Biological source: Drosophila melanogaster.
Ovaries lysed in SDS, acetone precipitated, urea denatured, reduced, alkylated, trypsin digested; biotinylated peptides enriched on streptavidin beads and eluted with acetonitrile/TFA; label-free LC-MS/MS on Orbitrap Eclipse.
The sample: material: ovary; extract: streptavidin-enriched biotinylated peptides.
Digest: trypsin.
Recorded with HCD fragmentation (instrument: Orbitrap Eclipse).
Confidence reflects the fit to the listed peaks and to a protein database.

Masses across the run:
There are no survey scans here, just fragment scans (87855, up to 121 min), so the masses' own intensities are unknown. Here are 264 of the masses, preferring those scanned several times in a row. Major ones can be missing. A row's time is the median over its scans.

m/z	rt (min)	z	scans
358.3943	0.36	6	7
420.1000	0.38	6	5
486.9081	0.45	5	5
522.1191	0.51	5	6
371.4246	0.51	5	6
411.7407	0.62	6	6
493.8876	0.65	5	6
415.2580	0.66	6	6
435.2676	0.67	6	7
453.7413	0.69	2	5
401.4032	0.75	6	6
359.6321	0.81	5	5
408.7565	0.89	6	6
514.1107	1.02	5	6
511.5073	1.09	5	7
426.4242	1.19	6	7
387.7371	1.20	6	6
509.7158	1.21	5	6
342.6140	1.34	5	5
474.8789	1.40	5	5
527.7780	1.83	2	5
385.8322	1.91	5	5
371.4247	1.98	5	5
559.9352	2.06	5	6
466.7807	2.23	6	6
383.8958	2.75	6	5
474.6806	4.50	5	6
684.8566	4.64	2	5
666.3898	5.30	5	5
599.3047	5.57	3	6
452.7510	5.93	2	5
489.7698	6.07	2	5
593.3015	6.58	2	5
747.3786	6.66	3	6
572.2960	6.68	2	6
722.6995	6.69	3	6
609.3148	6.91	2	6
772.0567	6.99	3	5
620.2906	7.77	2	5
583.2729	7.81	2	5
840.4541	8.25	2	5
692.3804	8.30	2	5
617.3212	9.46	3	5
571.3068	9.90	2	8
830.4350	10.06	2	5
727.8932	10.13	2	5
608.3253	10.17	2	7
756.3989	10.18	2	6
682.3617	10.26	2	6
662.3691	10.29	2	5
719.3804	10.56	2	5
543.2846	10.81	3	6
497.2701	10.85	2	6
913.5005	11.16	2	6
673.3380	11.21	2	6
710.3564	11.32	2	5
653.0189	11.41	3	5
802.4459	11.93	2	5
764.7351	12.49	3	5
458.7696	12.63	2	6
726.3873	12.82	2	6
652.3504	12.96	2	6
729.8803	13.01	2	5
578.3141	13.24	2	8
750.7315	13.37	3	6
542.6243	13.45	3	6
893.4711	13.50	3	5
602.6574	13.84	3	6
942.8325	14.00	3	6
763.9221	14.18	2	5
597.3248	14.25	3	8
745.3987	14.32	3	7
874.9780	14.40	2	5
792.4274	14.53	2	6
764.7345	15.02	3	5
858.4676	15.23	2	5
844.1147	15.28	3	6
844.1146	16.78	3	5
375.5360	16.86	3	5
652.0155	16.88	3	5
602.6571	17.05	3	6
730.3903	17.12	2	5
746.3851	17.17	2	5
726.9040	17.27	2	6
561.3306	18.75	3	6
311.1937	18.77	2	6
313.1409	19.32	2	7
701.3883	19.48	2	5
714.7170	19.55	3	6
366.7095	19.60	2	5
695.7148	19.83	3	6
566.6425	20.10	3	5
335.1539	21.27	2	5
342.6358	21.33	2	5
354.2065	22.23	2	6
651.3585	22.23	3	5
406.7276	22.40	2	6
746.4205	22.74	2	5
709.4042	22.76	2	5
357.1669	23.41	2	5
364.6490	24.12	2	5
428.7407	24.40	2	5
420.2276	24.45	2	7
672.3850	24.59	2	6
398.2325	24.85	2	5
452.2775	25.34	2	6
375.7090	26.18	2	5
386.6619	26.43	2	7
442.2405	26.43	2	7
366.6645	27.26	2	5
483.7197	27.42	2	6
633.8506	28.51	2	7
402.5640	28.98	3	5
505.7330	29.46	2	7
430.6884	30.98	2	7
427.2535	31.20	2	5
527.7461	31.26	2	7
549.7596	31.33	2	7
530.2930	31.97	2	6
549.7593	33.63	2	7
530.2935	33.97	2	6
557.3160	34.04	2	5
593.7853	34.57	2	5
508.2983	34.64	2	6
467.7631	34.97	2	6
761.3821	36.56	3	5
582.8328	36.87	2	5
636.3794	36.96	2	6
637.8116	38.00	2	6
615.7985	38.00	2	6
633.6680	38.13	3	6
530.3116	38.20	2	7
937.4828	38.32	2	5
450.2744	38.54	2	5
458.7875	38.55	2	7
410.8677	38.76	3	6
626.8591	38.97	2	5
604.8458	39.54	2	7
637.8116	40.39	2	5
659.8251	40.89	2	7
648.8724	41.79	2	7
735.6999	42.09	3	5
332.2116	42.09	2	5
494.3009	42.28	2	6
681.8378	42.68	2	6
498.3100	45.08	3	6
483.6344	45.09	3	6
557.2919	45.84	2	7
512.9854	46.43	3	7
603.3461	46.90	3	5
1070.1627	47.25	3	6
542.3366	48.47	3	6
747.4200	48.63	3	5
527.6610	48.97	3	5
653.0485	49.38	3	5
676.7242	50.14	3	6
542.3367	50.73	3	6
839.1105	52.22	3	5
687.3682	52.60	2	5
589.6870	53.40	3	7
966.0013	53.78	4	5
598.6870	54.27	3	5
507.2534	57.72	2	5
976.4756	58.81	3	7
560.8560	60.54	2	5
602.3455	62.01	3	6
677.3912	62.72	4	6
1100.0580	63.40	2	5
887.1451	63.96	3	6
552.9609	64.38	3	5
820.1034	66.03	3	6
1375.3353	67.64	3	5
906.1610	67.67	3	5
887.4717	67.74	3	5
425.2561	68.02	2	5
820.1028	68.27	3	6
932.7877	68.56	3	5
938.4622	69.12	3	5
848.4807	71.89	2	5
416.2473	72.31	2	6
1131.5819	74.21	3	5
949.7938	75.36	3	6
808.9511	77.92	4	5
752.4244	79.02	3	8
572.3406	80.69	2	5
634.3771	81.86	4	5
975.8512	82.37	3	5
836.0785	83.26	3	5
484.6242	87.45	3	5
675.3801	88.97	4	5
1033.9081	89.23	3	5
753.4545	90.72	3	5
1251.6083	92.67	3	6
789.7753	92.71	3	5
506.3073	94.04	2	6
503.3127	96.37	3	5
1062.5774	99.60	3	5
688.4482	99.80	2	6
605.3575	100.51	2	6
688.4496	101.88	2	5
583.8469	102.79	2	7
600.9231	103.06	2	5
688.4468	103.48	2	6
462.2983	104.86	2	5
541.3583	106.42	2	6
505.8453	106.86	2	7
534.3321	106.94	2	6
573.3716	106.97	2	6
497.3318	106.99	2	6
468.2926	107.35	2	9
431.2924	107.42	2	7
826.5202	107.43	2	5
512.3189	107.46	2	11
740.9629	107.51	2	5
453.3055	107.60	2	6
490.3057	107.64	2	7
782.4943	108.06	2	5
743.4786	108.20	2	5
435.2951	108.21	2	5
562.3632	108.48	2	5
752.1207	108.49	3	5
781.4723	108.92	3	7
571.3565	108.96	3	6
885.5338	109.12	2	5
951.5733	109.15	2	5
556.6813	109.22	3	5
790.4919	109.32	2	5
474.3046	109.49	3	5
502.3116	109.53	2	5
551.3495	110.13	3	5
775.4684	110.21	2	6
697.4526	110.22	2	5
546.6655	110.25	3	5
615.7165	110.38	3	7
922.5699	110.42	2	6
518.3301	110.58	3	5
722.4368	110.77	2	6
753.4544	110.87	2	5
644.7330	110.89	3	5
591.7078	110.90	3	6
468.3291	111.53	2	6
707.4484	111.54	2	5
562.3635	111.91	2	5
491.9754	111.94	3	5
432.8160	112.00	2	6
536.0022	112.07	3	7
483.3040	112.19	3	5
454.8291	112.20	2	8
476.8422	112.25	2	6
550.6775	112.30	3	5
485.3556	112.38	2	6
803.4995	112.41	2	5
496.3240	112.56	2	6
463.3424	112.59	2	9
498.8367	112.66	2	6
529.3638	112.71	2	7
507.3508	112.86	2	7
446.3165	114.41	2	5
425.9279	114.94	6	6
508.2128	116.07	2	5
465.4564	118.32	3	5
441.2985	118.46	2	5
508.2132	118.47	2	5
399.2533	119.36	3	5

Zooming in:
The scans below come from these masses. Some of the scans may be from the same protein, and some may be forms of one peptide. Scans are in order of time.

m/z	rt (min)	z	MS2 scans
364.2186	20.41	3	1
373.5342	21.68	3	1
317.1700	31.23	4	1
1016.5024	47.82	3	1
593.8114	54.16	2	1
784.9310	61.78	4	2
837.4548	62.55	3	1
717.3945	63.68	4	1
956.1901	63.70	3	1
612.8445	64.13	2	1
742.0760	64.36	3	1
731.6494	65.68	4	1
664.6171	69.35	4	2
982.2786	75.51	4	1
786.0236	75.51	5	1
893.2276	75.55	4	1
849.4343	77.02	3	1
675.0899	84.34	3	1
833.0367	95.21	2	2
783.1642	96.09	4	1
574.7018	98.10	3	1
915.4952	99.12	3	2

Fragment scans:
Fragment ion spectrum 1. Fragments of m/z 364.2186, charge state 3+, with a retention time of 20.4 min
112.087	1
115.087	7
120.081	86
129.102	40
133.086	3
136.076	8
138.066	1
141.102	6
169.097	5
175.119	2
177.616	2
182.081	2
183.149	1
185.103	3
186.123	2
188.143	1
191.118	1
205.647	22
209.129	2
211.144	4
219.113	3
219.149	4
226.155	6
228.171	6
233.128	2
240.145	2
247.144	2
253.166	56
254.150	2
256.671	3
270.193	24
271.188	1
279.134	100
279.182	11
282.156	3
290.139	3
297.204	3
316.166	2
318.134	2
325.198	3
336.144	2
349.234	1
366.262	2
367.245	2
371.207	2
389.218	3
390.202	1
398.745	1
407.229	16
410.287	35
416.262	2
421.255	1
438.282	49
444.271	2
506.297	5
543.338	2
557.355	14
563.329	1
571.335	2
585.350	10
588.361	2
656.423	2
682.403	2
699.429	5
Best hit: LRPAFVKPY (confidence 0.99)
Source protein: acetyl-CoA C-acyltransferase (Mtpbeta, Q9W1H8)
Annotated peaks: imm R-NH3 at 112.09 | imm F at 120.08 | imm Y at 136.08 | int(PA-CO) at 141.10 | int(PA) at 169.10 | b3-H2O 2+ at 175.12 | y1 at 182.08 | int(AF-CO) at 191.12 | int(AF) at 219.11 | int(FV-CO) at 219.15 | int(KP) at 226.16 | int(VK) at 228.17 | int(FV) at 247.14 | b2-NH3 at 253.17 | b2 at 270.19 | y2 at 279.13 | int(PAF) at 316.17 | int(RPA) at 325.20 | b3-H2O at 349.23 | b3 at 367.25 | y3-H2O at 389.22 | y3-NH3 at 390.20 | y3 at 407.23 | a4 at 410.29 | b4-NH3 at 421.26 | b4 at 438.28 | y4 at 506.30 | a5 at 557.36 | b5 at 585.35

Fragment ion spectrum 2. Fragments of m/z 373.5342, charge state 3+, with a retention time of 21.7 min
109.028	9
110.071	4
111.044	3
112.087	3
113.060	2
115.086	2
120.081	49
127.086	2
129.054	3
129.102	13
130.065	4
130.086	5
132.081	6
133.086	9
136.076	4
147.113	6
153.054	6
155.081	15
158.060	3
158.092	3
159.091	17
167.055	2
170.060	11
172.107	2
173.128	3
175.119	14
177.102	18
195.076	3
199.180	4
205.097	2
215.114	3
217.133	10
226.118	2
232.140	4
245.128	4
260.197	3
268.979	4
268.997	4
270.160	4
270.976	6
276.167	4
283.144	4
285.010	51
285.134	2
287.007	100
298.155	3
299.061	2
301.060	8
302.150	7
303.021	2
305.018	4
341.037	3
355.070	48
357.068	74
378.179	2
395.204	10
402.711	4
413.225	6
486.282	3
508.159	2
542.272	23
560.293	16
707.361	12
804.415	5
Best hit: WKPFFHTR (confidence 0.99)
Source protein: SAM50-like protein CG7639 (CG7639, Q9V784)
Annotated peaks: imm H at 110.07 | imm R-NH3 at 112.09 | imm F at 120.08 | b2 2+ at 158.09 | imm W at 159.09 | y1 at 175.12 | y2 at 276.17 | b2-NH3 at 298.16 | b3-NH3 at 395.20 | y6 2+ at 402.71 | y3 at 413.23 | b4-NH3 at 542.27 | y4 at 560.29 | y5 at 707.36 | y6 at 804.42

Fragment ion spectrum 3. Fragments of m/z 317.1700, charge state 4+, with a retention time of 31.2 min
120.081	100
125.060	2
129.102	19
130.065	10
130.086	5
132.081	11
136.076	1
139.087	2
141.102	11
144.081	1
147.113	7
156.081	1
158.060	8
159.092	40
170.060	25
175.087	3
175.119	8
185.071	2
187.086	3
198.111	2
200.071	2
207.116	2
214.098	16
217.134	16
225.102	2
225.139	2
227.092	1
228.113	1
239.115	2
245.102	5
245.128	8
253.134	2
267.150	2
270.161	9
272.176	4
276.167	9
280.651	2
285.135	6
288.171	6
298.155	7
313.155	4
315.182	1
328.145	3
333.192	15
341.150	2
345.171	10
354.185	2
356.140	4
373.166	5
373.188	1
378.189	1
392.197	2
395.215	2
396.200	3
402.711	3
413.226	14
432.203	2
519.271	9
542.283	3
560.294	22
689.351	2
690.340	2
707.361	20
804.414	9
Compared with scan 2, this peptide measures about 147.07 Da heavier. The peaks in common include scan 2's y1, y2, y3, y4, y5, y6 and y6 2+.
Best hit: FWKPFFHTR (confidence 0.99)
Source protein: SAM50-like protein CG7639 (CG7639, Q9V784)
Annotated peaks: imm F at 120.08 | imm W at 159.09 | y1 at 175.12 | y3-H2O 2+ at 198.11 | y3 2+ at 207.12 | int(PF-CO) at 217.13 | int(HT) at 239.12 | int(PF) at 245.13 | y2 at 276.17 | y4 2+ at 280.65 | int(FH) at 285.14 | int(WK) at 315.18 | y5 2+ at 354.19 | int(PFF) at 392.20 | y3-H2O at 395.22 | y3-NH3 at 396.20 | y6 2+ at 402.71 | y3 at 413.23 | int(FFH) at 432.20 | y4-H2O at 542.28 | y4 at 560.29 | b5-NH3 at 689.35 | y5-NH3 at 690.34 | y5 at 707.36 | y6 at 804.41

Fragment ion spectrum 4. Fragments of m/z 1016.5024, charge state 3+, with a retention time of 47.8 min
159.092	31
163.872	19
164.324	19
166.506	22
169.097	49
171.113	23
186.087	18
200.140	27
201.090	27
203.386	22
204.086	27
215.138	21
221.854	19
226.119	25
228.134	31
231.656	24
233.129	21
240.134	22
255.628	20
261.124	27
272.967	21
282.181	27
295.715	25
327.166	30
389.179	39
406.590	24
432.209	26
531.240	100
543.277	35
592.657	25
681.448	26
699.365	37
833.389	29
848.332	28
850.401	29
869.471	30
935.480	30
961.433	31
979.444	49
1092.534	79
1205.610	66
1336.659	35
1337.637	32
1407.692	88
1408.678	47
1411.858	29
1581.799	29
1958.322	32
Best hit: EDGKLGVVAAC[Carbamidomethyl]AAGGQGVAMLIERYPGATAD (confidence 0.90)
Source protein: acetyl-CoA C-acyltransferase (Mtpbeta, Q9W1H8)
Annotated peaks: int(AGG) at 186.09 | int(PGA) at 226.12 | int(GVA) at 228.13 | int(PGAT) at 327.17 | int(YPGA) at 389.18 | y6 at 531.24 | b5 at 543.28 | b7 at 699.37 | y8 at 850.40 | b9 at 869.47 | y9-H2O at 961.43 | y9 at 979.44 | y10 at 1092.53 | y11 at 1205.61 | y12 at 1336.66 | y13 at 1407.69

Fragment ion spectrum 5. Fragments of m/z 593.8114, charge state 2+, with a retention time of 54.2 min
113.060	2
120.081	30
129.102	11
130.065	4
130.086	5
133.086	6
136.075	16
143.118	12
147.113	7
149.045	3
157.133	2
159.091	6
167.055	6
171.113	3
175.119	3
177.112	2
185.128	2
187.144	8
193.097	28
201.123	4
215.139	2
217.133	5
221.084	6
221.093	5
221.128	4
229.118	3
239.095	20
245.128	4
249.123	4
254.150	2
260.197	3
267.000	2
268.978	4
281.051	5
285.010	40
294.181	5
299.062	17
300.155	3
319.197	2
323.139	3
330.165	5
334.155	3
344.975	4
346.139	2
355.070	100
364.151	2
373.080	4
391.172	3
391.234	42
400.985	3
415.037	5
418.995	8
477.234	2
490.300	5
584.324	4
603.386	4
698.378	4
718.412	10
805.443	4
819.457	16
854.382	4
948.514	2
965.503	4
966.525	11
Best hit: GYFTDLVPFK (confidence 0.99)
Source protein: acetyl-CoA C-acyltransferase (Mtpbeta, Q9W1H8)
Annotated peaks: imm F at 120.08 | y1-H2O at 129.10 | y1-NH3 at 130.09 | imm Y at 136.08 | y1 at 147.11 | a2 at 193.10 | b2 at 221.09 | y2 at 294.18 | int(TDL) at 330.17 | int(FTD-H2O) at 346.14 | int(FTD) at 364.15 | y3 at 391.23 | int(FTDL) at 477.23 | y4 at 490.30 | y5 at 603.39 | y6 at 718.41 | y7 at 819.46 | y8-H2O at 948.51 | y8 at 966.53

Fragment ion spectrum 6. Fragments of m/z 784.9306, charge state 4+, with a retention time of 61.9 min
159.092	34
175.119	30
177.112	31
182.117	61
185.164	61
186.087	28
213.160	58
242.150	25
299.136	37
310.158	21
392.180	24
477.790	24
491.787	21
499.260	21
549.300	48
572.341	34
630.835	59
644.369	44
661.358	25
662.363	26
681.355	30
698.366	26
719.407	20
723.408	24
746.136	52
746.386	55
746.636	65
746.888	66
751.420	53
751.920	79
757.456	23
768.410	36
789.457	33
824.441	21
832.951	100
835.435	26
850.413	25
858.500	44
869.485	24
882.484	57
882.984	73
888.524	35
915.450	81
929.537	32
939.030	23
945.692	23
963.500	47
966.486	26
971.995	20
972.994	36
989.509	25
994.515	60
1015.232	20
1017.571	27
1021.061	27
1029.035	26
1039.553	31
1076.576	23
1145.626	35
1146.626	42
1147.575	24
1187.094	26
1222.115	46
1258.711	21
Best hit: NRLDKELIDYIVYGSVIQEVKTSNIAR (confidence 0.99)
Source protein: acetyl-CoA C-acyltransferase (Mtpbeta, Q9W1H8)
Annotated peaks: y1 at 175.12 | int(IDY) at 392.18 | b8 2+ at 491.79 | b4 at 499.26 | b9 2+ at 549.30 | b10 2+ at 630.84 | y6 at 661.36 | y14 2+ at 751.42 | y14 2+ isotope at 751.92 | y7 at 789.46 | y15-NH3 2+ at 824.44 | y15 2+ at 832.95 | b7 at 869.49 | y16 2+ at 882.48 | y16 2+ isotope at 882.98 | y8 at 888.52 | y17 2+ at 939.03 | y9 at 1017.57 | y10 at 1145.63 | y10 isotope at 1146.63 | y11 at 1258.71
Apparently also in the isolation window: VLYPNDNFFEGKELRLKQEYFMC[Carbamidomethyl]AATLQDIIR (5+, m/z 785.20): b2 at 213.16 | y5 at 644.37 | y6 at 757.46 | y7 at 858.50 | y8 at 929.54

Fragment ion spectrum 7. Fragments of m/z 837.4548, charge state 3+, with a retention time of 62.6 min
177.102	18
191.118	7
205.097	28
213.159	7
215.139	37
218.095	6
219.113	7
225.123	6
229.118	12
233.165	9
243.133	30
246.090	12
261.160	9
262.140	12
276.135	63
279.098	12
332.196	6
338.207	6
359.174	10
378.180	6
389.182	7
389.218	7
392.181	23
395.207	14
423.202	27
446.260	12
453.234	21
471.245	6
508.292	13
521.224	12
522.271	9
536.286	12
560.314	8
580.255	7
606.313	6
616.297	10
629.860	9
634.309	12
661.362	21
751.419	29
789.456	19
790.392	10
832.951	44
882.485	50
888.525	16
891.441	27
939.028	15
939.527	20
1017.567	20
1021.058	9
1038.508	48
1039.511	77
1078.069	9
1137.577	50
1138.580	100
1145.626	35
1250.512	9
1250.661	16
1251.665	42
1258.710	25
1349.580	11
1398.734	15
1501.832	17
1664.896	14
Compared with scan 6, the neutral mass is about 626.35 Da lighter. Recurring here: that scan's y8, y9, y10, y11, y14 2+, y15 2+, y16 2+ and y17 2+. Moved by the same mass: that scan's b7 to 243.13 (b2 here).
Best hit: ELIDYIVYGSVIQEVKTSNIAR (confidence 0.99)
Source protein: acetyl-CoA C-acyltransferase (Mtpbeta, Q9W1H8)
Annotated peaks: a2 at 215.14 | b2-H2O at 225.12 | b2 at 243.13 | b3-H2O at 338.21 | int(IDY) at 392.18 | b4-H2O at 453.23 | b4 at 471.25 | y5 at 560.31 | a5 at 606.31 | b5-H2O at 616.30 | y11 2+ at 629.86 | b5 at 634.31 | y6 at 661.36 | y14 2+ at 751.42 | y7 at 789.46 | y15 2+ at 832.95 | y16 2+ at 882.49 | y8 at 888.53 | y17 2+ at 939.03 | y17 2+ isotope at 939.53 | y9 at 1017.57 | y19 2+ at 1078.07 | y10 at 1145.63 | y11 at 1258.71 | y14 at 1501.83 | y15 at 1664.90
Apparently also in the isolation window: GFAFIVFTNTEAIDK (2+, m/z 836.93): b2 at 205.10 | y2 at 262.14 | b3 at 276.14 | b4 at 423.20 | y4 at 446.26 | b5 at 536.29 | y7 at 790.39 | y8 at 891.44 | y9 at 1038.51 | y10 at 1137.58 | y11 at 1250.66

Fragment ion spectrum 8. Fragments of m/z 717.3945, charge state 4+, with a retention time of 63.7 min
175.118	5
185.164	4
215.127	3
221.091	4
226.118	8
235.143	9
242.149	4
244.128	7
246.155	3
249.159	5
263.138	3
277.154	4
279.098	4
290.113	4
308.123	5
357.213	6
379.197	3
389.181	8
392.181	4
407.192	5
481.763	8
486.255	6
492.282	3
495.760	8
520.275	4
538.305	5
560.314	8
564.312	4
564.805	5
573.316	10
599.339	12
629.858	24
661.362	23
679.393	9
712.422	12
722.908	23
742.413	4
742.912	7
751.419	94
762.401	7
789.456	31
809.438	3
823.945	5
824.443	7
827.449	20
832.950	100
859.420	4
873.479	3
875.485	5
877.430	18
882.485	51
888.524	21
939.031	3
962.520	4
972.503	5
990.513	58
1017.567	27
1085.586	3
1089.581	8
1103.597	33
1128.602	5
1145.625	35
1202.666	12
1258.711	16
Relative to scan 6, this peptide measures about 270.14 Da lighter. Recurring here: scan 6's y8, y9, y10, y11, y14 2+, y15 2+, y16 2+ and y17 2+. Moved by the same mass, divided by the ion's charge: scan 6's b7 to 599.34 (b5 here), b10 2+ to 495.76 (b8 2+ here).
Best hit: LDKELIDYIVYGSVIQEVKTSNIAR (confidence 0.99)
Source protein: acetyl-CoA C-acyltransferase (Mtpbeta, Q9W1H8)
Annotated peaks: y1 at 175.12 | int(YG) at 221.09 | int(VY-CO) at 235.14 | int(IQ) at 242.15 | int(DK) at 244.13 | y2 at 246.16 | int(YI-CO) at 249.16 | int(VY) at 263.14 | int(YI) at 277.15 | int(DY) at 279.10 | int(YGS-H2O) at 290.11 | int(YGS) at 308.12 | b3 at 357.21 | int(IDY) at 392.18 | int(VYGS) at 407.19 | b4 at 486.26 | b8 2+ at 495.76 | y5 at 560.31 | y10-H2O 2+ at 564.31 | y10-NH3 2+ at 564.81 | y10 2+ at 573.32 | b5 at 599.34 | y11 2+ at 629.86 | y6 at 661.36 | y12 2+ at 679.39 | b6 at 712.42 | y13 2+ at 722.91 | y14-H2O 2+ at 742.41 | y14-NH3 2+ at 742.91 | y14 2+ at 751.42 | y7 at 789.46 | b7-H2O at 809.44 | y15-H2O 2+ at 823.95 | y15-NH3 2+ at 824.44 | b7 at 827.45 | y15 2+ at 832.95 | y16-H2O 2+ at 873.48 | y16 2+ at 882.49 | y8 at 888.52 | y17 2+ at 939.03 | a8 at 962.52 | b8-H2O at 972.50 | b8 at 990.51 | y9 at 1017.57 | b9-H2O at 1085.59 | b9 at 1103.60 | y10-NH3 at 1128.60 | y10 at 1145.63 | b10 at 1202.67 | y11 at 1258.71

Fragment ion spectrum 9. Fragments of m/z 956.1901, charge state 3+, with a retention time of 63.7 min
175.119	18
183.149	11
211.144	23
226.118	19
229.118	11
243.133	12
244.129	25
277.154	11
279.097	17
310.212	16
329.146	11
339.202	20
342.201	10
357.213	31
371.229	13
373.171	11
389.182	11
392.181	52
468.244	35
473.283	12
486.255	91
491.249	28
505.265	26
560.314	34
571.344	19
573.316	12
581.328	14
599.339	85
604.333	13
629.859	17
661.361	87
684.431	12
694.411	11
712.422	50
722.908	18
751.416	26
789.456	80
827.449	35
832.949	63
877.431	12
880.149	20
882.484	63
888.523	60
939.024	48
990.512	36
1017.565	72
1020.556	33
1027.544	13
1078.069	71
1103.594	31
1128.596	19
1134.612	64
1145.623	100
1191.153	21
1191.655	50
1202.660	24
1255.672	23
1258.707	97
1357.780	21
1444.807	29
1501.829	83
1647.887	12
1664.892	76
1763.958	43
The same neutral mass as scan 8, in a different charge state and at about the same time. Shared peaks include that scan's y10 2+, y11, y11 2+, y13 2+, y14 2+, y15 2+, y16 2+ and y17 2+.
Best hit: LDKELIDYIVYGSVIQEVKTSNIAR (confidence 0.99)
Source protein: acetyl-CoA C-acyltransferase (Mtpbeta, Q9W1H8)
Annotated peaks: y1 at 175.12 | b2 at 229.12 | int(EL) at 243.13 | int(DK) at 244.13 | int(YI) at 277.15 | int(DY) at 279.10 | b3-H2O at 339.20 | int(LID) at 342.20 | b3 at 357.21 | int(KEL) at 371.23 | int(DKE) at 373.17 | int(IDY) at 392.18 | b4-H2O at 468.24 | y4 at 473.28 | b4 at 486.26 | int(DYIV) at 491.25 | int(LIDY) at 505.27 | y5 at 560.31 | a5 at 571.34 | y10 2+ at 573.32 | b5-H2O at 581.33 | b5 at 599.34 | y11 2+ at 629.86 | y6 at 661.36 | a6 at 684.43 | b6-H2O at 694.41 | b6 at 712.42 | y13 2+ at 722.91 | y14 2+ at 751.42 | y7 at 789.46 | b7 at 827.45 | y15 2+ at 832.95 | y23 3+ at 880.15 | y16 2+ at 882.48 | y8 at 888.52 | y17 2+ at 939.02 | b8 at 990.51 | y9 at 1017.57 | y18 2+ at 1020.56 | y19 2+ at 1078.07 | b9 at 1103.59 | y10-NH3 at 1128.60 | y20 2+ at 1134.61 | y10 at 1145.62 | y21 2+ at 1191.15 | y21 2+ isotope at 1191.66 | b10 at 1202.66 | y22 2+ at 1255.67 | y11 at 1258.71 | y12 at 1357.78 | y13 at 1444.81 | y14 at 1501.83 | y15 at 1664.89 | y16 at 1763.96

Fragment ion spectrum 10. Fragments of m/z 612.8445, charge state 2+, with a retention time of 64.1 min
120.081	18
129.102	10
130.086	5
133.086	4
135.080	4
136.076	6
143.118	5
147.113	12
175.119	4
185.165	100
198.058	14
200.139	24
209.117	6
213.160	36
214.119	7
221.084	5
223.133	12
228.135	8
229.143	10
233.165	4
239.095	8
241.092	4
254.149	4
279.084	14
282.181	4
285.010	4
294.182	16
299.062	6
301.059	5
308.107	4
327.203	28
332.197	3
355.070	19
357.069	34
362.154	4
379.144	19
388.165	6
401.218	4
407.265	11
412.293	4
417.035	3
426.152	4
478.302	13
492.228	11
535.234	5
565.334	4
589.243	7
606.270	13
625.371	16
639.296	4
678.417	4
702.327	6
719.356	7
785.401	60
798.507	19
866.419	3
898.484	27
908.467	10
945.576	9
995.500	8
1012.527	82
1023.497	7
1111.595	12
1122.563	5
Best hit: LVNIC[Carbamidomethyl]FALFK (confidence 0.99)
Source protein: Nucleolar complex protein 1 (Noc1, Q9VTE6)
Annotated peaks: imm F at 120.08 | y1-H2O at 129.10 | y1-NH3 at 130.09 | y1 at 147.11 | a2 at 185.17 | int(NI-CO) at 200.14 | b2 at 213.16 | int(VN) at 214.12 | int(NI) at 228.14 | y2 at 294.18 | int(C[Carbamidomethyl]F) at 308.11 | b3 at 327.20 | int(FAL) at 332.20 | int(C[Carbamidomethyl]FA) at 379.14 | int(NIC[Carbamidomethyl]) at 388.17 | y3 at 407.27 | y4 at 478.30 | int(IC[Carbamidomethyl]FA) at 492.23 | int(NIC[Carbamidomethyl]F) at 535.23 | y5 at 625.37 | y6 at 785.40 | y7 at 898.48 | y8-NH3 at 995.50 | y8 at 1012.53 | y9 at 1111.60

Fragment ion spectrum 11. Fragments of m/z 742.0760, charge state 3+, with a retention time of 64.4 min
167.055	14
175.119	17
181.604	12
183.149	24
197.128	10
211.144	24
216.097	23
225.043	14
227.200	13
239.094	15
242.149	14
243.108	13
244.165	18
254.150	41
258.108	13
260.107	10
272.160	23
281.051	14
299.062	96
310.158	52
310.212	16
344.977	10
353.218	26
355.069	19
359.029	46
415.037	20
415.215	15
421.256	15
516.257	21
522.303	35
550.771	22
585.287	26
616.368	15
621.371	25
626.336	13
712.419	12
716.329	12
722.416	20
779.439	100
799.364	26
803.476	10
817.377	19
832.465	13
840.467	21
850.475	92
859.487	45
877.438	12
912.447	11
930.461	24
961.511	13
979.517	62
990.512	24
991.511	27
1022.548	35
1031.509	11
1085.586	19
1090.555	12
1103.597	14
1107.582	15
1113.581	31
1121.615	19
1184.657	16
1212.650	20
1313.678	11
Against scan 9, this peptide measures about 642.34 Da lighter. Shared peaks include scan 9's b6, b8 and b9. Moved by the same mass: scan 9's y11 to 616.37 (y5 here), y14 to 859.49 (y8 here), y15 to 1022.55 (y9 here), y16 to 1121.62 (y10 here).
Best hit: LDKELIDYIVYGSVIQEVK (confidence 0.90)
Source protein: acetyl-CoA C-acyltransferase (Mtpbeta, Q9W1H8)
Annotated peaks: y5 at 616.37 | b6 at 712.42 | y8 at 859.49 | b8 at 990.51 | b8 isotope at 991.51 | y9 at 1022.55 | b9-H2O at 1085.59 | b9 at 1103.60 | y10 at 1121.62 | b10-H2O at 1184.66

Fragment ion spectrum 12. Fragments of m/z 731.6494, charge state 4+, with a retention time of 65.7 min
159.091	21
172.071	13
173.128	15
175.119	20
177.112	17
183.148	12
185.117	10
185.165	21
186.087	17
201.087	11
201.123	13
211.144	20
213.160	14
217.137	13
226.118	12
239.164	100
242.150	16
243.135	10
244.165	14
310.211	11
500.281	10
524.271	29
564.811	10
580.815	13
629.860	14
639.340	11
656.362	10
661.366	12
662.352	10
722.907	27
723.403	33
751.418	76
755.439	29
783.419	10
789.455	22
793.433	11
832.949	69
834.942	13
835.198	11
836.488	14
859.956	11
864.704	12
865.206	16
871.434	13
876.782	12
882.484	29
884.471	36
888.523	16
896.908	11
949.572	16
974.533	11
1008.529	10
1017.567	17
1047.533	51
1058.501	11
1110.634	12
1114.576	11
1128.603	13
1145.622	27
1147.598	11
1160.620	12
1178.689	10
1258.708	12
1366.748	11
Best hit: LDK[Carbamidomethyl]ELIDYIVYGSVIQEVKTSNIAR (confidence 0.30); [Carbamidomethyl]-LDKELIDYIVYGSVIQEVKTSNIAR (confidence 0.25)
The fragments leave the site open.
Source protein: acetyl-CoA C-acyltransferase (Mtpbeta, Q9W1H8), if the peptide is right
Annotated peaks, taking the likeliest candidate: y1 at 175.12 | int(IV-CO) at 185.17 | a2 at 201.12 | int(IV) at 213.16 | int(IQ) at 242.15 | int(EL) at 243.14 | y9-H2O 2+ at 500.28 | b8 2+ at 524.27 | b9 2+ at 580.82 | y11 2+ at 629.86 | b5-NH3 at 639.34 | b5 at 656.36 | y6 at 661.37 | y13 2+ at 722.91 | y13 2+ isotope at 723.40 | y14 2+ at 751.42 | y7 at 789.46 | y15 2+ at 832.95 | y16 2+ at 882.48 | b7 at 884.47 | y8 at 888.52 | y9 at 1017.57 | b8 at 1047.53 | y10-NH3 at 1128.60 | y10 at 1145.62 | b9 at 1160.62 | y11 at 1258.71

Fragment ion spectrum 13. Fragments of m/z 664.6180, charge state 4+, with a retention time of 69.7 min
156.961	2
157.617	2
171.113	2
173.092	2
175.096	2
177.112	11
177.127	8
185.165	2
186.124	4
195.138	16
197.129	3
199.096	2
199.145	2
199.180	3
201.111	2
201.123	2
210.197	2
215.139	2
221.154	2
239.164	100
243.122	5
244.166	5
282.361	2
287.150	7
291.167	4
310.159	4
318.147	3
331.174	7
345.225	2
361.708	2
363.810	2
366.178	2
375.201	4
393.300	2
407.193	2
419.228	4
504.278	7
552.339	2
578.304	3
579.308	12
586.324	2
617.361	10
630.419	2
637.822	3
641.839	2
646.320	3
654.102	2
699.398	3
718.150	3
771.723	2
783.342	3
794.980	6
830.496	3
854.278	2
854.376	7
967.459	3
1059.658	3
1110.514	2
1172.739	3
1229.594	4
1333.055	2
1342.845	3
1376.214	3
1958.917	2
Best hit: SDRFYNALYVKLLDLNLINVGSK (confidence 0.90)
Source protein: Nucleolar complex protein 1 (Noc1, Q9VTE6)
Annotated peaks: y3 at 291.17 | a3 at 331.17 | y5 at 504.28 | y6 at 617.36 | b6 at 783.34 | b7 at 854.38 | b8 at 967.46 | b10 at 1229.59

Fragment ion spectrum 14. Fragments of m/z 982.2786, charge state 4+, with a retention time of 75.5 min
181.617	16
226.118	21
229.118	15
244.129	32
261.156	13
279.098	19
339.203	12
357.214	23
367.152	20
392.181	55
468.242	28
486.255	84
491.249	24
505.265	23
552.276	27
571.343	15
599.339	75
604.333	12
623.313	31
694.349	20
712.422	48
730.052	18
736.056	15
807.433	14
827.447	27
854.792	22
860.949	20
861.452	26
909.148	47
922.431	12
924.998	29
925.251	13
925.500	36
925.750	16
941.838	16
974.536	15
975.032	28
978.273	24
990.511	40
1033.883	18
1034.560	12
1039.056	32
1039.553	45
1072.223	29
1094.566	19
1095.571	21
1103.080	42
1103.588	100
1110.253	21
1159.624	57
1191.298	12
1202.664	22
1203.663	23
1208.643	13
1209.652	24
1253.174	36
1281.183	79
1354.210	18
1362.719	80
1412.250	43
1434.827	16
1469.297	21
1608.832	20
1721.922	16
Against scan 8, this peptide measures about 1059.54 Da heavier. The peaks in common include that scan's b3, b4, b5, b6, b7, b8, b9 and b10. Moved by the same mass, divided by the ion's charge: scan 8's y10 2+ to 1103.08 (y21 2+ here), y11 2+ to 1159.62 (y22 2+ here), y14 2+ to 1281.18 (y25 2+ here), y15 2+ to 1362.72 (y26 2+ here), y16 2+ to 1412.25 (y27 2+ here).
Best hit: LDKELIDYIVYGSVIQEVKTSNIAREAALAAGFSNK (confidence 0.99)
Source protein: acetyl-CoA C-acyltransferase (Mtpbeta, Q9W1H8)
Annotated peaks: b2 at 229.12 | y2-NH3 at 244.13 | y2 at 261.16 | int(DY) at 279.10 | b3-H2O at 339.20 | b3 at 357.21 | int(IDY) at 392.18 | b4-H2O at 468.24 | b4 at 486.26 | int(DYIV) at 491.25 | int(LIDY) at 505.27 | y5 at 552.28 | a5 at 571.34 | b5 at 599.34 | y6 at 623.31 | y7 at 694.35 | b6 at 712.42 | y8 at 807.43 | b7 at 827.45 | y17 2+ at 860.95 | y9-NH3 at 861.45 | y18 2+ at 925.00 | y34 4+ at 925.25 | b16 2+ at 925.50 | y27 3+ at 941.84 | y19 2+ at 974.54 | y19 2+ isotope at 975.03 | b8 at 990.51 | y29 3+ at 1033.88 | y20 2+ at 1039.06 | b18 2+ at 1039.55 | y30 3+ at 1072.22 | y21-NH3 2+ at 1094.57 | y21 2+ at 1103.08 | b9 at 1103.59 | y22 2+ at 1159.62 | b10 at 1202.66 | b10 isotope at 1203.66 | y25 2+ at 1281.18 | y26-NH3 2+ at 1354.21 | y26 2+ at 1362.72 | y27 2+ at 1412.25 | b14 at 1608.83 | b15 at 1721.92

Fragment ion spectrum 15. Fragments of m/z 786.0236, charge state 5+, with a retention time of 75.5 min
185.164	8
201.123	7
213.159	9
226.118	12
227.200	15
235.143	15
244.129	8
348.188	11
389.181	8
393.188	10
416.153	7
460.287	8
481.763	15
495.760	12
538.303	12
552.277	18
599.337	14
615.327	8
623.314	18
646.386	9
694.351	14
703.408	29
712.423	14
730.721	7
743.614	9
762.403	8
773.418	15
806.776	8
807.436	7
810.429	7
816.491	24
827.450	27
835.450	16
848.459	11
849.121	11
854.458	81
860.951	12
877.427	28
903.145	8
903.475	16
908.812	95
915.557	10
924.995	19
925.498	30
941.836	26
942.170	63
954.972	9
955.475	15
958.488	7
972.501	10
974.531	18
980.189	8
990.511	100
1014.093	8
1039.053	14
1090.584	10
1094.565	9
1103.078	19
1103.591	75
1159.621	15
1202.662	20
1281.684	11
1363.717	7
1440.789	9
Same neutral mass as scan 14, at another charge and at about the same time. Shared peaks include scan 14's y8, y17 2+, y18 2+, y19 2+, y20 2+, y21 2+, y22 2+ and y27 3+.
Best hit: LDKELIDYIVYGSVIQEVKTSNIAREAALAAGFSNK (confidence 0.99)
Source protein: acetyl-CoA C-acyltransferase (Mtpbeta, Q9W1H8)
Annotated peaks: int(IV-CO) at 185.16 | a2 at 201.12 | int(IV) at 213.16 | y2-NH3 at 244.13 | y3 at 348.19 | b8 2+ at 495.76 | y5 at 552.28 | b5 at 599.34 | y6 at 623.31 | y7 at 694.35 | b6 at 712.42 | y22 3+ at 773.42 | y8 at 807.44 | y16 2+ at 810.43 | b7 at 827.45 | y24 3+ at 835.45 | y25 3+ at 854.46 | y17 2+ at 860.95 | y26 3+ at 908.81 | y18 2+ at 925.00 | b16 2+ at 925.50 | y27 3+ at 941.84 | y27 3+ isotope at 942.17 | b8-H2O at 972.50 | y19 2+ at 974.53 | b8 at 990.51 | y20 2+ at 1039.05 | y21-NH3 2+ at 1094.57 | y21 2+ at 1103.08 | b9 at 1103.59 | y22 2+ at 1159.62 | b10 at 1202.66

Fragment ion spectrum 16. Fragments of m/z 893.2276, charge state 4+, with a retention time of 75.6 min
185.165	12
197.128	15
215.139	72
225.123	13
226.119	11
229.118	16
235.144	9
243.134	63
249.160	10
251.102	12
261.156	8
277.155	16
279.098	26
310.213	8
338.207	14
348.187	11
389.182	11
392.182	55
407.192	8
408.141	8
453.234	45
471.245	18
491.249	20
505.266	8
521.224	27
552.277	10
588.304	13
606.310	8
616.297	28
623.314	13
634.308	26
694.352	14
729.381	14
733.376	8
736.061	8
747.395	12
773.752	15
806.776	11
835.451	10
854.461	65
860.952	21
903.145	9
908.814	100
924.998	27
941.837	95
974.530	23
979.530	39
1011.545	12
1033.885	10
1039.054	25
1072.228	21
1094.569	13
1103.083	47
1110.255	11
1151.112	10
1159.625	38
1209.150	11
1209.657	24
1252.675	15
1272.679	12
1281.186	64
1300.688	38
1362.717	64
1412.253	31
Compared with scan 15, the neutral mass is about 356.20 Da lighter. Recurring here: scan 15's y19 2+, y20 2+, y21 2+, y22 2+, y24 3+, y25 3+, y26 3+ and y27 3+. Moved by the same mass: scan 15's b5 to 243.13 (b2 here), b7 to 471.25 (b4 here), b8 to 634.31 (b5 here), b9 to 747.40 (b6 here).
Best hit: ELIDYIVYGSVIQEVKTSNIAREAALAAGFSNK (confidence 0.99)
Source protein: acetyl-CoA C-acyltransferase (Mtpbeta, Q9W1H8)
Annotated peaks: a2 at 215.14 | b2-H2O at 225.12 | int(ID) at 229.12 | b2 at 243.13 | int(YI-CO) at 249.16 | int(DY-CO) at 251.10 | y2 at 261.16 | int(YI) at 277.16 | int(DY) at 279.10 | b3-H2O at 338.21 | y3 at 348.19 | int(IDY) at 392.18 | int(VYGS) at 407.19 | b4-H2O at 453.23 | b4 at 471.25 | int(DYIV) at 491.25 | int(LIDY) at 505.27 | y5 at 552.28 | a5 at 606.31 | b5-H2O at 616.30 | y6 at 623.31 | b5 at 634.31 | y7 at 694.35 | b6-H2O at 729.38 | b6 at 747.40 | y24 3+ at 835.45 | y25 3+ at 854.46 | y17 2+ at 860.95 | y26 3+ at 908.81 | y18 2+ at 925.00 | y27 3+ at 941.84 | y19 2+ at 974.53 | y28 3+ at 979.53 | y29 3+ at 1033.89 | y20 2+ at 1039.05 | y30 3+ at 1072.23 | y21-NH3 2+ at 1094.57 | y21 2+ at 1103.08 | y22-NH3 2+ at 1151.11 | y22 2+ at 1159.63 | y23 2+ at 1209.15 | y23 2+ isotope at 1209.66 | y24 2+ at 1252.68 | y25-NH3 2+ at 1272.68 | y25 2+ at 1281.19 | y26 2+ at 1362.72 | y27 2+ at 1412.25

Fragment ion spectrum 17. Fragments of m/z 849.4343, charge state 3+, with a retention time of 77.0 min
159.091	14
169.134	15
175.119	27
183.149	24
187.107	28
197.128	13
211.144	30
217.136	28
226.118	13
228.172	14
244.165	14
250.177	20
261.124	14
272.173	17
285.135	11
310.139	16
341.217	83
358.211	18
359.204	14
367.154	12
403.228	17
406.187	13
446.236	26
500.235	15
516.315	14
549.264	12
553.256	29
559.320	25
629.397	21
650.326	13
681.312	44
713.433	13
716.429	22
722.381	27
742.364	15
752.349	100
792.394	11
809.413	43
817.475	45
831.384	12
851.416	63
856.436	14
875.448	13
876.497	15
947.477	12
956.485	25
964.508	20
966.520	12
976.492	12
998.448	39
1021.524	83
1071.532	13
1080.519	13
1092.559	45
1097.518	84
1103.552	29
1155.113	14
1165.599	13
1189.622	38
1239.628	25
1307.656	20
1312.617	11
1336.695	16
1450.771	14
Best hit: TSSTAHGELNVPLFAGLVAQFC[Carbamidomethyl]AR (confidence 0.99)
Source protein: SAM50-like protein CG7639 (CG7639, Q9V784)
Annotated peaks: y1 at 175.12 | int(AGLV) at 341.22 | int(PLF) at 358.21 | y3 at 406.19 | int(VAQF) at 446.24 | b11 2+ at 549.26 | y4 at 553.26 | y5 at 681.31 | y6 at 752.35 | y7 at 851.42 | y8-NH3 at 947.48 | y8 at 964.51 | b10 at 998.45 | y9 at 1021.52 | y10 at 1092.56 | b11 at 1097.52 | y11 at 1239.63 | b13 at 1307.66

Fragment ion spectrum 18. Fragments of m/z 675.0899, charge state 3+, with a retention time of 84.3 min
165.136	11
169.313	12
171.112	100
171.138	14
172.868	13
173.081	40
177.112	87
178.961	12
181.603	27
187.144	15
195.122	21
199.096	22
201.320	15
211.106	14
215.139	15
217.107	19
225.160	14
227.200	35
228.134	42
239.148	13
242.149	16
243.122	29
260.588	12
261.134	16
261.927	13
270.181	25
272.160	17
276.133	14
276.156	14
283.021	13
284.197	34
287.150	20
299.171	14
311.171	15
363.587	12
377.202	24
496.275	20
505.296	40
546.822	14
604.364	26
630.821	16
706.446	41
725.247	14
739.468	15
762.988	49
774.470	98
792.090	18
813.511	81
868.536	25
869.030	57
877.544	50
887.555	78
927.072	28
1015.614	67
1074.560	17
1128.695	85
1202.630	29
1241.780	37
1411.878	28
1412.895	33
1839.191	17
Best hit: VAVQTLGLLLQLVAVKTEK (confidence 0.99)
Source protein: Nucleolar complex protein 1 (Noc1, Q9VTE6)
Annotated peaks: b2 at 171.11 | int(TL-CO) at 187.14 | int(TL) at 215.14 | int(VQ) at 228.13 | int(LQ) at 242.15 | b3 at 270.18 | int(TLG) at 272.16 | y2 at 276.16 | int(LGL) at 284.20 | int(AVQ) at 299.17 | y3 at 377.20 | y4 at 505.30 | y5 at 604.36 | y13 2+ at 706.45 | y14 2+ at 762.99 | y7 at 774.47 | y15 2+ at 813.51 | y16-H2O 2+ at 868.54 | y16-NH3 2+ at 869.03 | y16 2+ at 877.54 | y8 at 887.56 | y17 2+ at 927.07 | y9 at 1015.61 | y10 at 1128.70 | y11 at 1241.78 | y13 at 1411.88

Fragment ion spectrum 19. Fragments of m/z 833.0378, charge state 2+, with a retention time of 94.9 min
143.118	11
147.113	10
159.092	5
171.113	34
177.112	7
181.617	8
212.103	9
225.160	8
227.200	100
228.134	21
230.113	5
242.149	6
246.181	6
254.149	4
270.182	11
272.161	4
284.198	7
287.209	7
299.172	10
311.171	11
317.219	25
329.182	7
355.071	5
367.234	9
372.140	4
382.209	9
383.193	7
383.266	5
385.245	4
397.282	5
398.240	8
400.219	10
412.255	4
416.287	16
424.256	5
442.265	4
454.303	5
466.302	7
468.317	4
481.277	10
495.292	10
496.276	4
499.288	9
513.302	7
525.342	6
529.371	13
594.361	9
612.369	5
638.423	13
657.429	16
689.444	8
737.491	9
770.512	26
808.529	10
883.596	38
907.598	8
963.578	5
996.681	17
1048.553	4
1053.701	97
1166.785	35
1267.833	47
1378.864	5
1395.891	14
Relative to scan 18, this peptide measures about 358.19 Da lighter. Shared peaks include that scan's b2 and b3. Shifted by that mass: scan 18's y4 to 147.11 (y1 here), y5 to 246.18 (y2 here), y7 to 416.29 (y4 here), y8 to 529.37 (y5 here), y9 to 657.43 (y6 here).
Best hit: VAVQTLGLLLQLVAVK (confidence 0.99)
Source protein: Nucleolar complex protein 1 (Noc1, Q9VTE6)
Annotated peaks: a2 at 143.12 | y1 at 147.11 | b2 at 171.11 | int(QT-H2O) at 212.10 | int(VQ) at 228.13 | int(QT) at 230.11 | int(LQ) at 242.15 | y2 at 246.18 | int(TLG-H2O) at 254.15 | b3 at 270.18 | int(TLG) at 272.16 | int(LGL) at 284.20 | int(AVQ) at 299.17 | int(VQT-H2O) at 311.17 | y3 at 317.22 | int(VQT) at 329.18 | int(LVAV) at 383.27 | int(TLGL) at 385.25 | int(LGLL) at 397.28 | b4 at 398.24 | int(AVQT) at 400.22 | int(QLVA) at 412.26 | y4 at 416.29 | int(VQTL) at 442.27 | int(LQLV) at 454.30 | int(LLLQ) at 468.32 | b5-H2O at 481.28 | b5 at 499.29 | y5 at 529.37 | b6-H2O at 594.36 | b6 at 612.37 | y6 at 657.43 | y13-H2O 2+ at 689.44 | y7 at 770.51 | y8 at 883.60 | y9 at 996.68 | y10 at 1053.70 | y11 at 1166.79 | y12 at 1267.83 | y13-NH3 at 1378.86 | y13 at 1395.89

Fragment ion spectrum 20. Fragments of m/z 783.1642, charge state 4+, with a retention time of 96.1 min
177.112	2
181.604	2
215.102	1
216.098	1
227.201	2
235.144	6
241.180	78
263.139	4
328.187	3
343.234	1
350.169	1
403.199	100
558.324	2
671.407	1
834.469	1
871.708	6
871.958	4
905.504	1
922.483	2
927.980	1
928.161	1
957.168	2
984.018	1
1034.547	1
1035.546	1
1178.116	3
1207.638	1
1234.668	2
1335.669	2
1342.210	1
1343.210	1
Best hit: VYSPSQIGAFILMKMKETAEAYLNTPVK (confidence 0.90)
Source protein: Heat shock 70 kDa protein cognate 5 (Hsc70-5, P29845)
Annotated peaks: a2 at 235.14 | b2 at 263.14 | y3 at 343.23 | b3 at 350.17 | y5 at 558.32 | y6 at 671.41 | y7 at 834.47 | y8 at 905.50 | y17 2+ at 984.02 | y9 at 1034.55 | y9 isotope at 1035.55 | y21 2+ at 1178.12 | y22 2+ at 1234.67 | y12 at 1335.67 | y24 2+ at 1342.21

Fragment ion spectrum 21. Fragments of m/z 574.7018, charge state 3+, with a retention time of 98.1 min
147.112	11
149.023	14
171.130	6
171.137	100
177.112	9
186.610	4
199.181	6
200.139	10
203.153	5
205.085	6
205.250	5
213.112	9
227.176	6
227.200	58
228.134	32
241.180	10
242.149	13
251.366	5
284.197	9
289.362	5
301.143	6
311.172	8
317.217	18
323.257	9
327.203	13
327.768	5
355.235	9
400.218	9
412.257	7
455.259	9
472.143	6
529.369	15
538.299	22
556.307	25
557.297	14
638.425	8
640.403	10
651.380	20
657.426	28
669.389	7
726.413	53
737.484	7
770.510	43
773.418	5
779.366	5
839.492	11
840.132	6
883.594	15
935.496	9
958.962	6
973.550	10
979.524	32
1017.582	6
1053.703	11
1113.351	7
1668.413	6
Against scan 19, this peptide measures about 57.02 Da heavier. Shared peaks include scan 19's y1, y3, y5, y6, y7, y8 and y10. Shifted by that mass: that scan's b2 to 228.13, b3 to 327.20, b4 to 455.26, b5 to 556.31, b6 to 669.39.
Best hit: [Carbamidomethyl]-VAVQTLGLLLQLVAVK (confidence 0.75)
Source protein: Nucleolar complex protein 1 (Noc1, Q9VTE6), if the peptide is right
Annotated peaks: y1 at 147.11 | int(LL-CO) at 199.18 | a2 at 200.14 | int(LL) at 227.18 | b2 at 228.13 | int(LQ) at 242.15 | int(LGL) at 284.20 | y3 at 317.22 | b3 at 327.20 | int(LLQ) at 355.24 | int(AVQT) at 400.22 | int(QLVA) at 412.26 | b4 at 455.26 | y5 at 529.37 | b5-H2O at 538.30 | b5 at 556.31 | y6-NH3 at 640.40 | b6-H2O at 651.38 | y6 at 657.43 | b6 at 669.39 | b7 at 726.41 | y7 at 770.51 | b8 at 839.49 | y8 at 883.59 | y10 at 1053.70

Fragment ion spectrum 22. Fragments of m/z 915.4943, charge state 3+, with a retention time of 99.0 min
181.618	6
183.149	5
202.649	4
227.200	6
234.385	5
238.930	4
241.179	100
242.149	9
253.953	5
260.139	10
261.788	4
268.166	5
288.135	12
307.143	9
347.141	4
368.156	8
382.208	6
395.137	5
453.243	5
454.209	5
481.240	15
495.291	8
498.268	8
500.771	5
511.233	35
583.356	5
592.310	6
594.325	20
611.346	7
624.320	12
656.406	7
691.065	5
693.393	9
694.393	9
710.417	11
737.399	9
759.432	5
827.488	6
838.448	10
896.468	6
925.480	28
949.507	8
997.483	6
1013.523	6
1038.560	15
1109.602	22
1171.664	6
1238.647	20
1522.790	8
Best hit: ANAGALLVTSNPLGNLEALSTLIGFC[Carbamidomethyl]K (confidence 0.98)
Source protein: Nucleolar complex protein 1 (Noc1, Q9VTE6)
Annotated peaks: int(GAL) at 242.15 | int(PLG) at 268.17 | y2 at 307.14 | b5-NH3 at 368.16 | int(NPLG) at 382.21 | y3 at 454.21 | b6-NH3 at 481.24 | int(PLGNL) at 495.29 | b6 at 498.27 | y4 at 511.23 | a7 at 583.36 | b7-NH3 at 594.33 | b7 at 611.35 | y5 at 624.32 | b8-NH3 at 693.39 | b8 at 710.42 | y6 at 737.40 | y7 at 838.45 | y8 at 925.48 | y9 at 1038.56 | b12 at 1109.60 | y11 at 1238.65 | y14 at 1522.79

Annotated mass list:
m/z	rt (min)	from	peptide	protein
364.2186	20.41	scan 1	LRPAFVKPY	Mtpbeta
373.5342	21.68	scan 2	WKPFFHTR	CG7639
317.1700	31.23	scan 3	FWKPFFHTR	CG7639
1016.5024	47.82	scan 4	EDGKLGVVAAC[Carbamidomethyl]AAGGQGVAMLIERYPGATAD	Mtpbeta
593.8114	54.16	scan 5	GYFTDLVPFK	Mtpbeta
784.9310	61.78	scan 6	NRLDKELIDYIVYGSVIQEVKTSNIAR	Mtpbeta
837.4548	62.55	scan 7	ELIDYIVYGSVIQEVKTSNIAR	Mtpbeta
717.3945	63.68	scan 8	LDKELIDYIVYGSVIQEVKTSNIAR	Mtpbeta
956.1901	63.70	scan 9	LDKELIDYIVYGSVIQEVKTSNIAR	Mtpbeta
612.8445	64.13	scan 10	LVNIC[Carbamidomethyl]FALFK	Noc1
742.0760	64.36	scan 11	LDKELIDYIVYGSVIQEVK	Mtpbeta
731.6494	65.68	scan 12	LDK[Carbamidomethyl]ELIDYIVYGSVIQEVKTSNIAR (only a guess)	Mtpbeta, if the peptide is right
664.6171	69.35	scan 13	SDRFYNALYVKLLDLNLINVGSK	Noc1
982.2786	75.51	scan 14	LDKELIDYIVYGSVIQEVKTSNIAREAALAAGFSNK	Mtpbeta
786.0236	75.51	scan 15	LDKELIDYIVYGSVIQEVKTSNIAREAALAAGFSNK	Mtpbeta
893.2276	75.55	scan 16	ELIDYIVYGSVIQEVKTSNIAREAALAAGFSNK	Mtpbeta
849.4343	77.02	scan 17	TSSTAHGELNVPLFAGLVAQFC[Carbamidomethyl]AR	CG7639
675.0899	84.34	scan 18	VAVQTLGLLLQLVAVKTEK	Noc1
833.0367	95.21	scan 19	VAVQTLGLLLQLVAVK	Noc1
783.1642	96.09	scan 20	VYSPSQIGAFILMKMKETAEAYLNTPVK	Hsc70-5
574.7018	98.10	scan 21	[Carbamidomethyl]-VAVQTLGLLLQLVAVK (uncertain)	Noc1, if the peptide is right
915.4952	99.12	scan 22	ANAGALLVTSNPLGNLEALSTLIGFC[Carbamidomethyl]K	Noc1

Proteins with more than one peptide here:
- Scans 1, 4, 5, 6, 7, 8, 9, 11, 14, 15 and 16: 9 peptides of acetyl-CoA C-acyltransferase (Mtpbeta, Q9W1H8). These scans cover residues 81-118, 249-258, 283-291 and 439-469 of its 469 residues. Scan 12 may belong here too.
- Scans 2, 3 and 17: 3 peptides of SAM50-like protein CG7639 (CG7639, Q9V784). These scans cover residues 155-163 and 281-304 of its 443 residues.
- Scans 10, 13, 18, 19 and 22: 5 peptides of Nucleolar complex protein 1 (Noc1, Q9VTE6). These scans cover residues 303-329, 515-524 and 581-622 of its 1174 residues. Scan 21 may belong here too.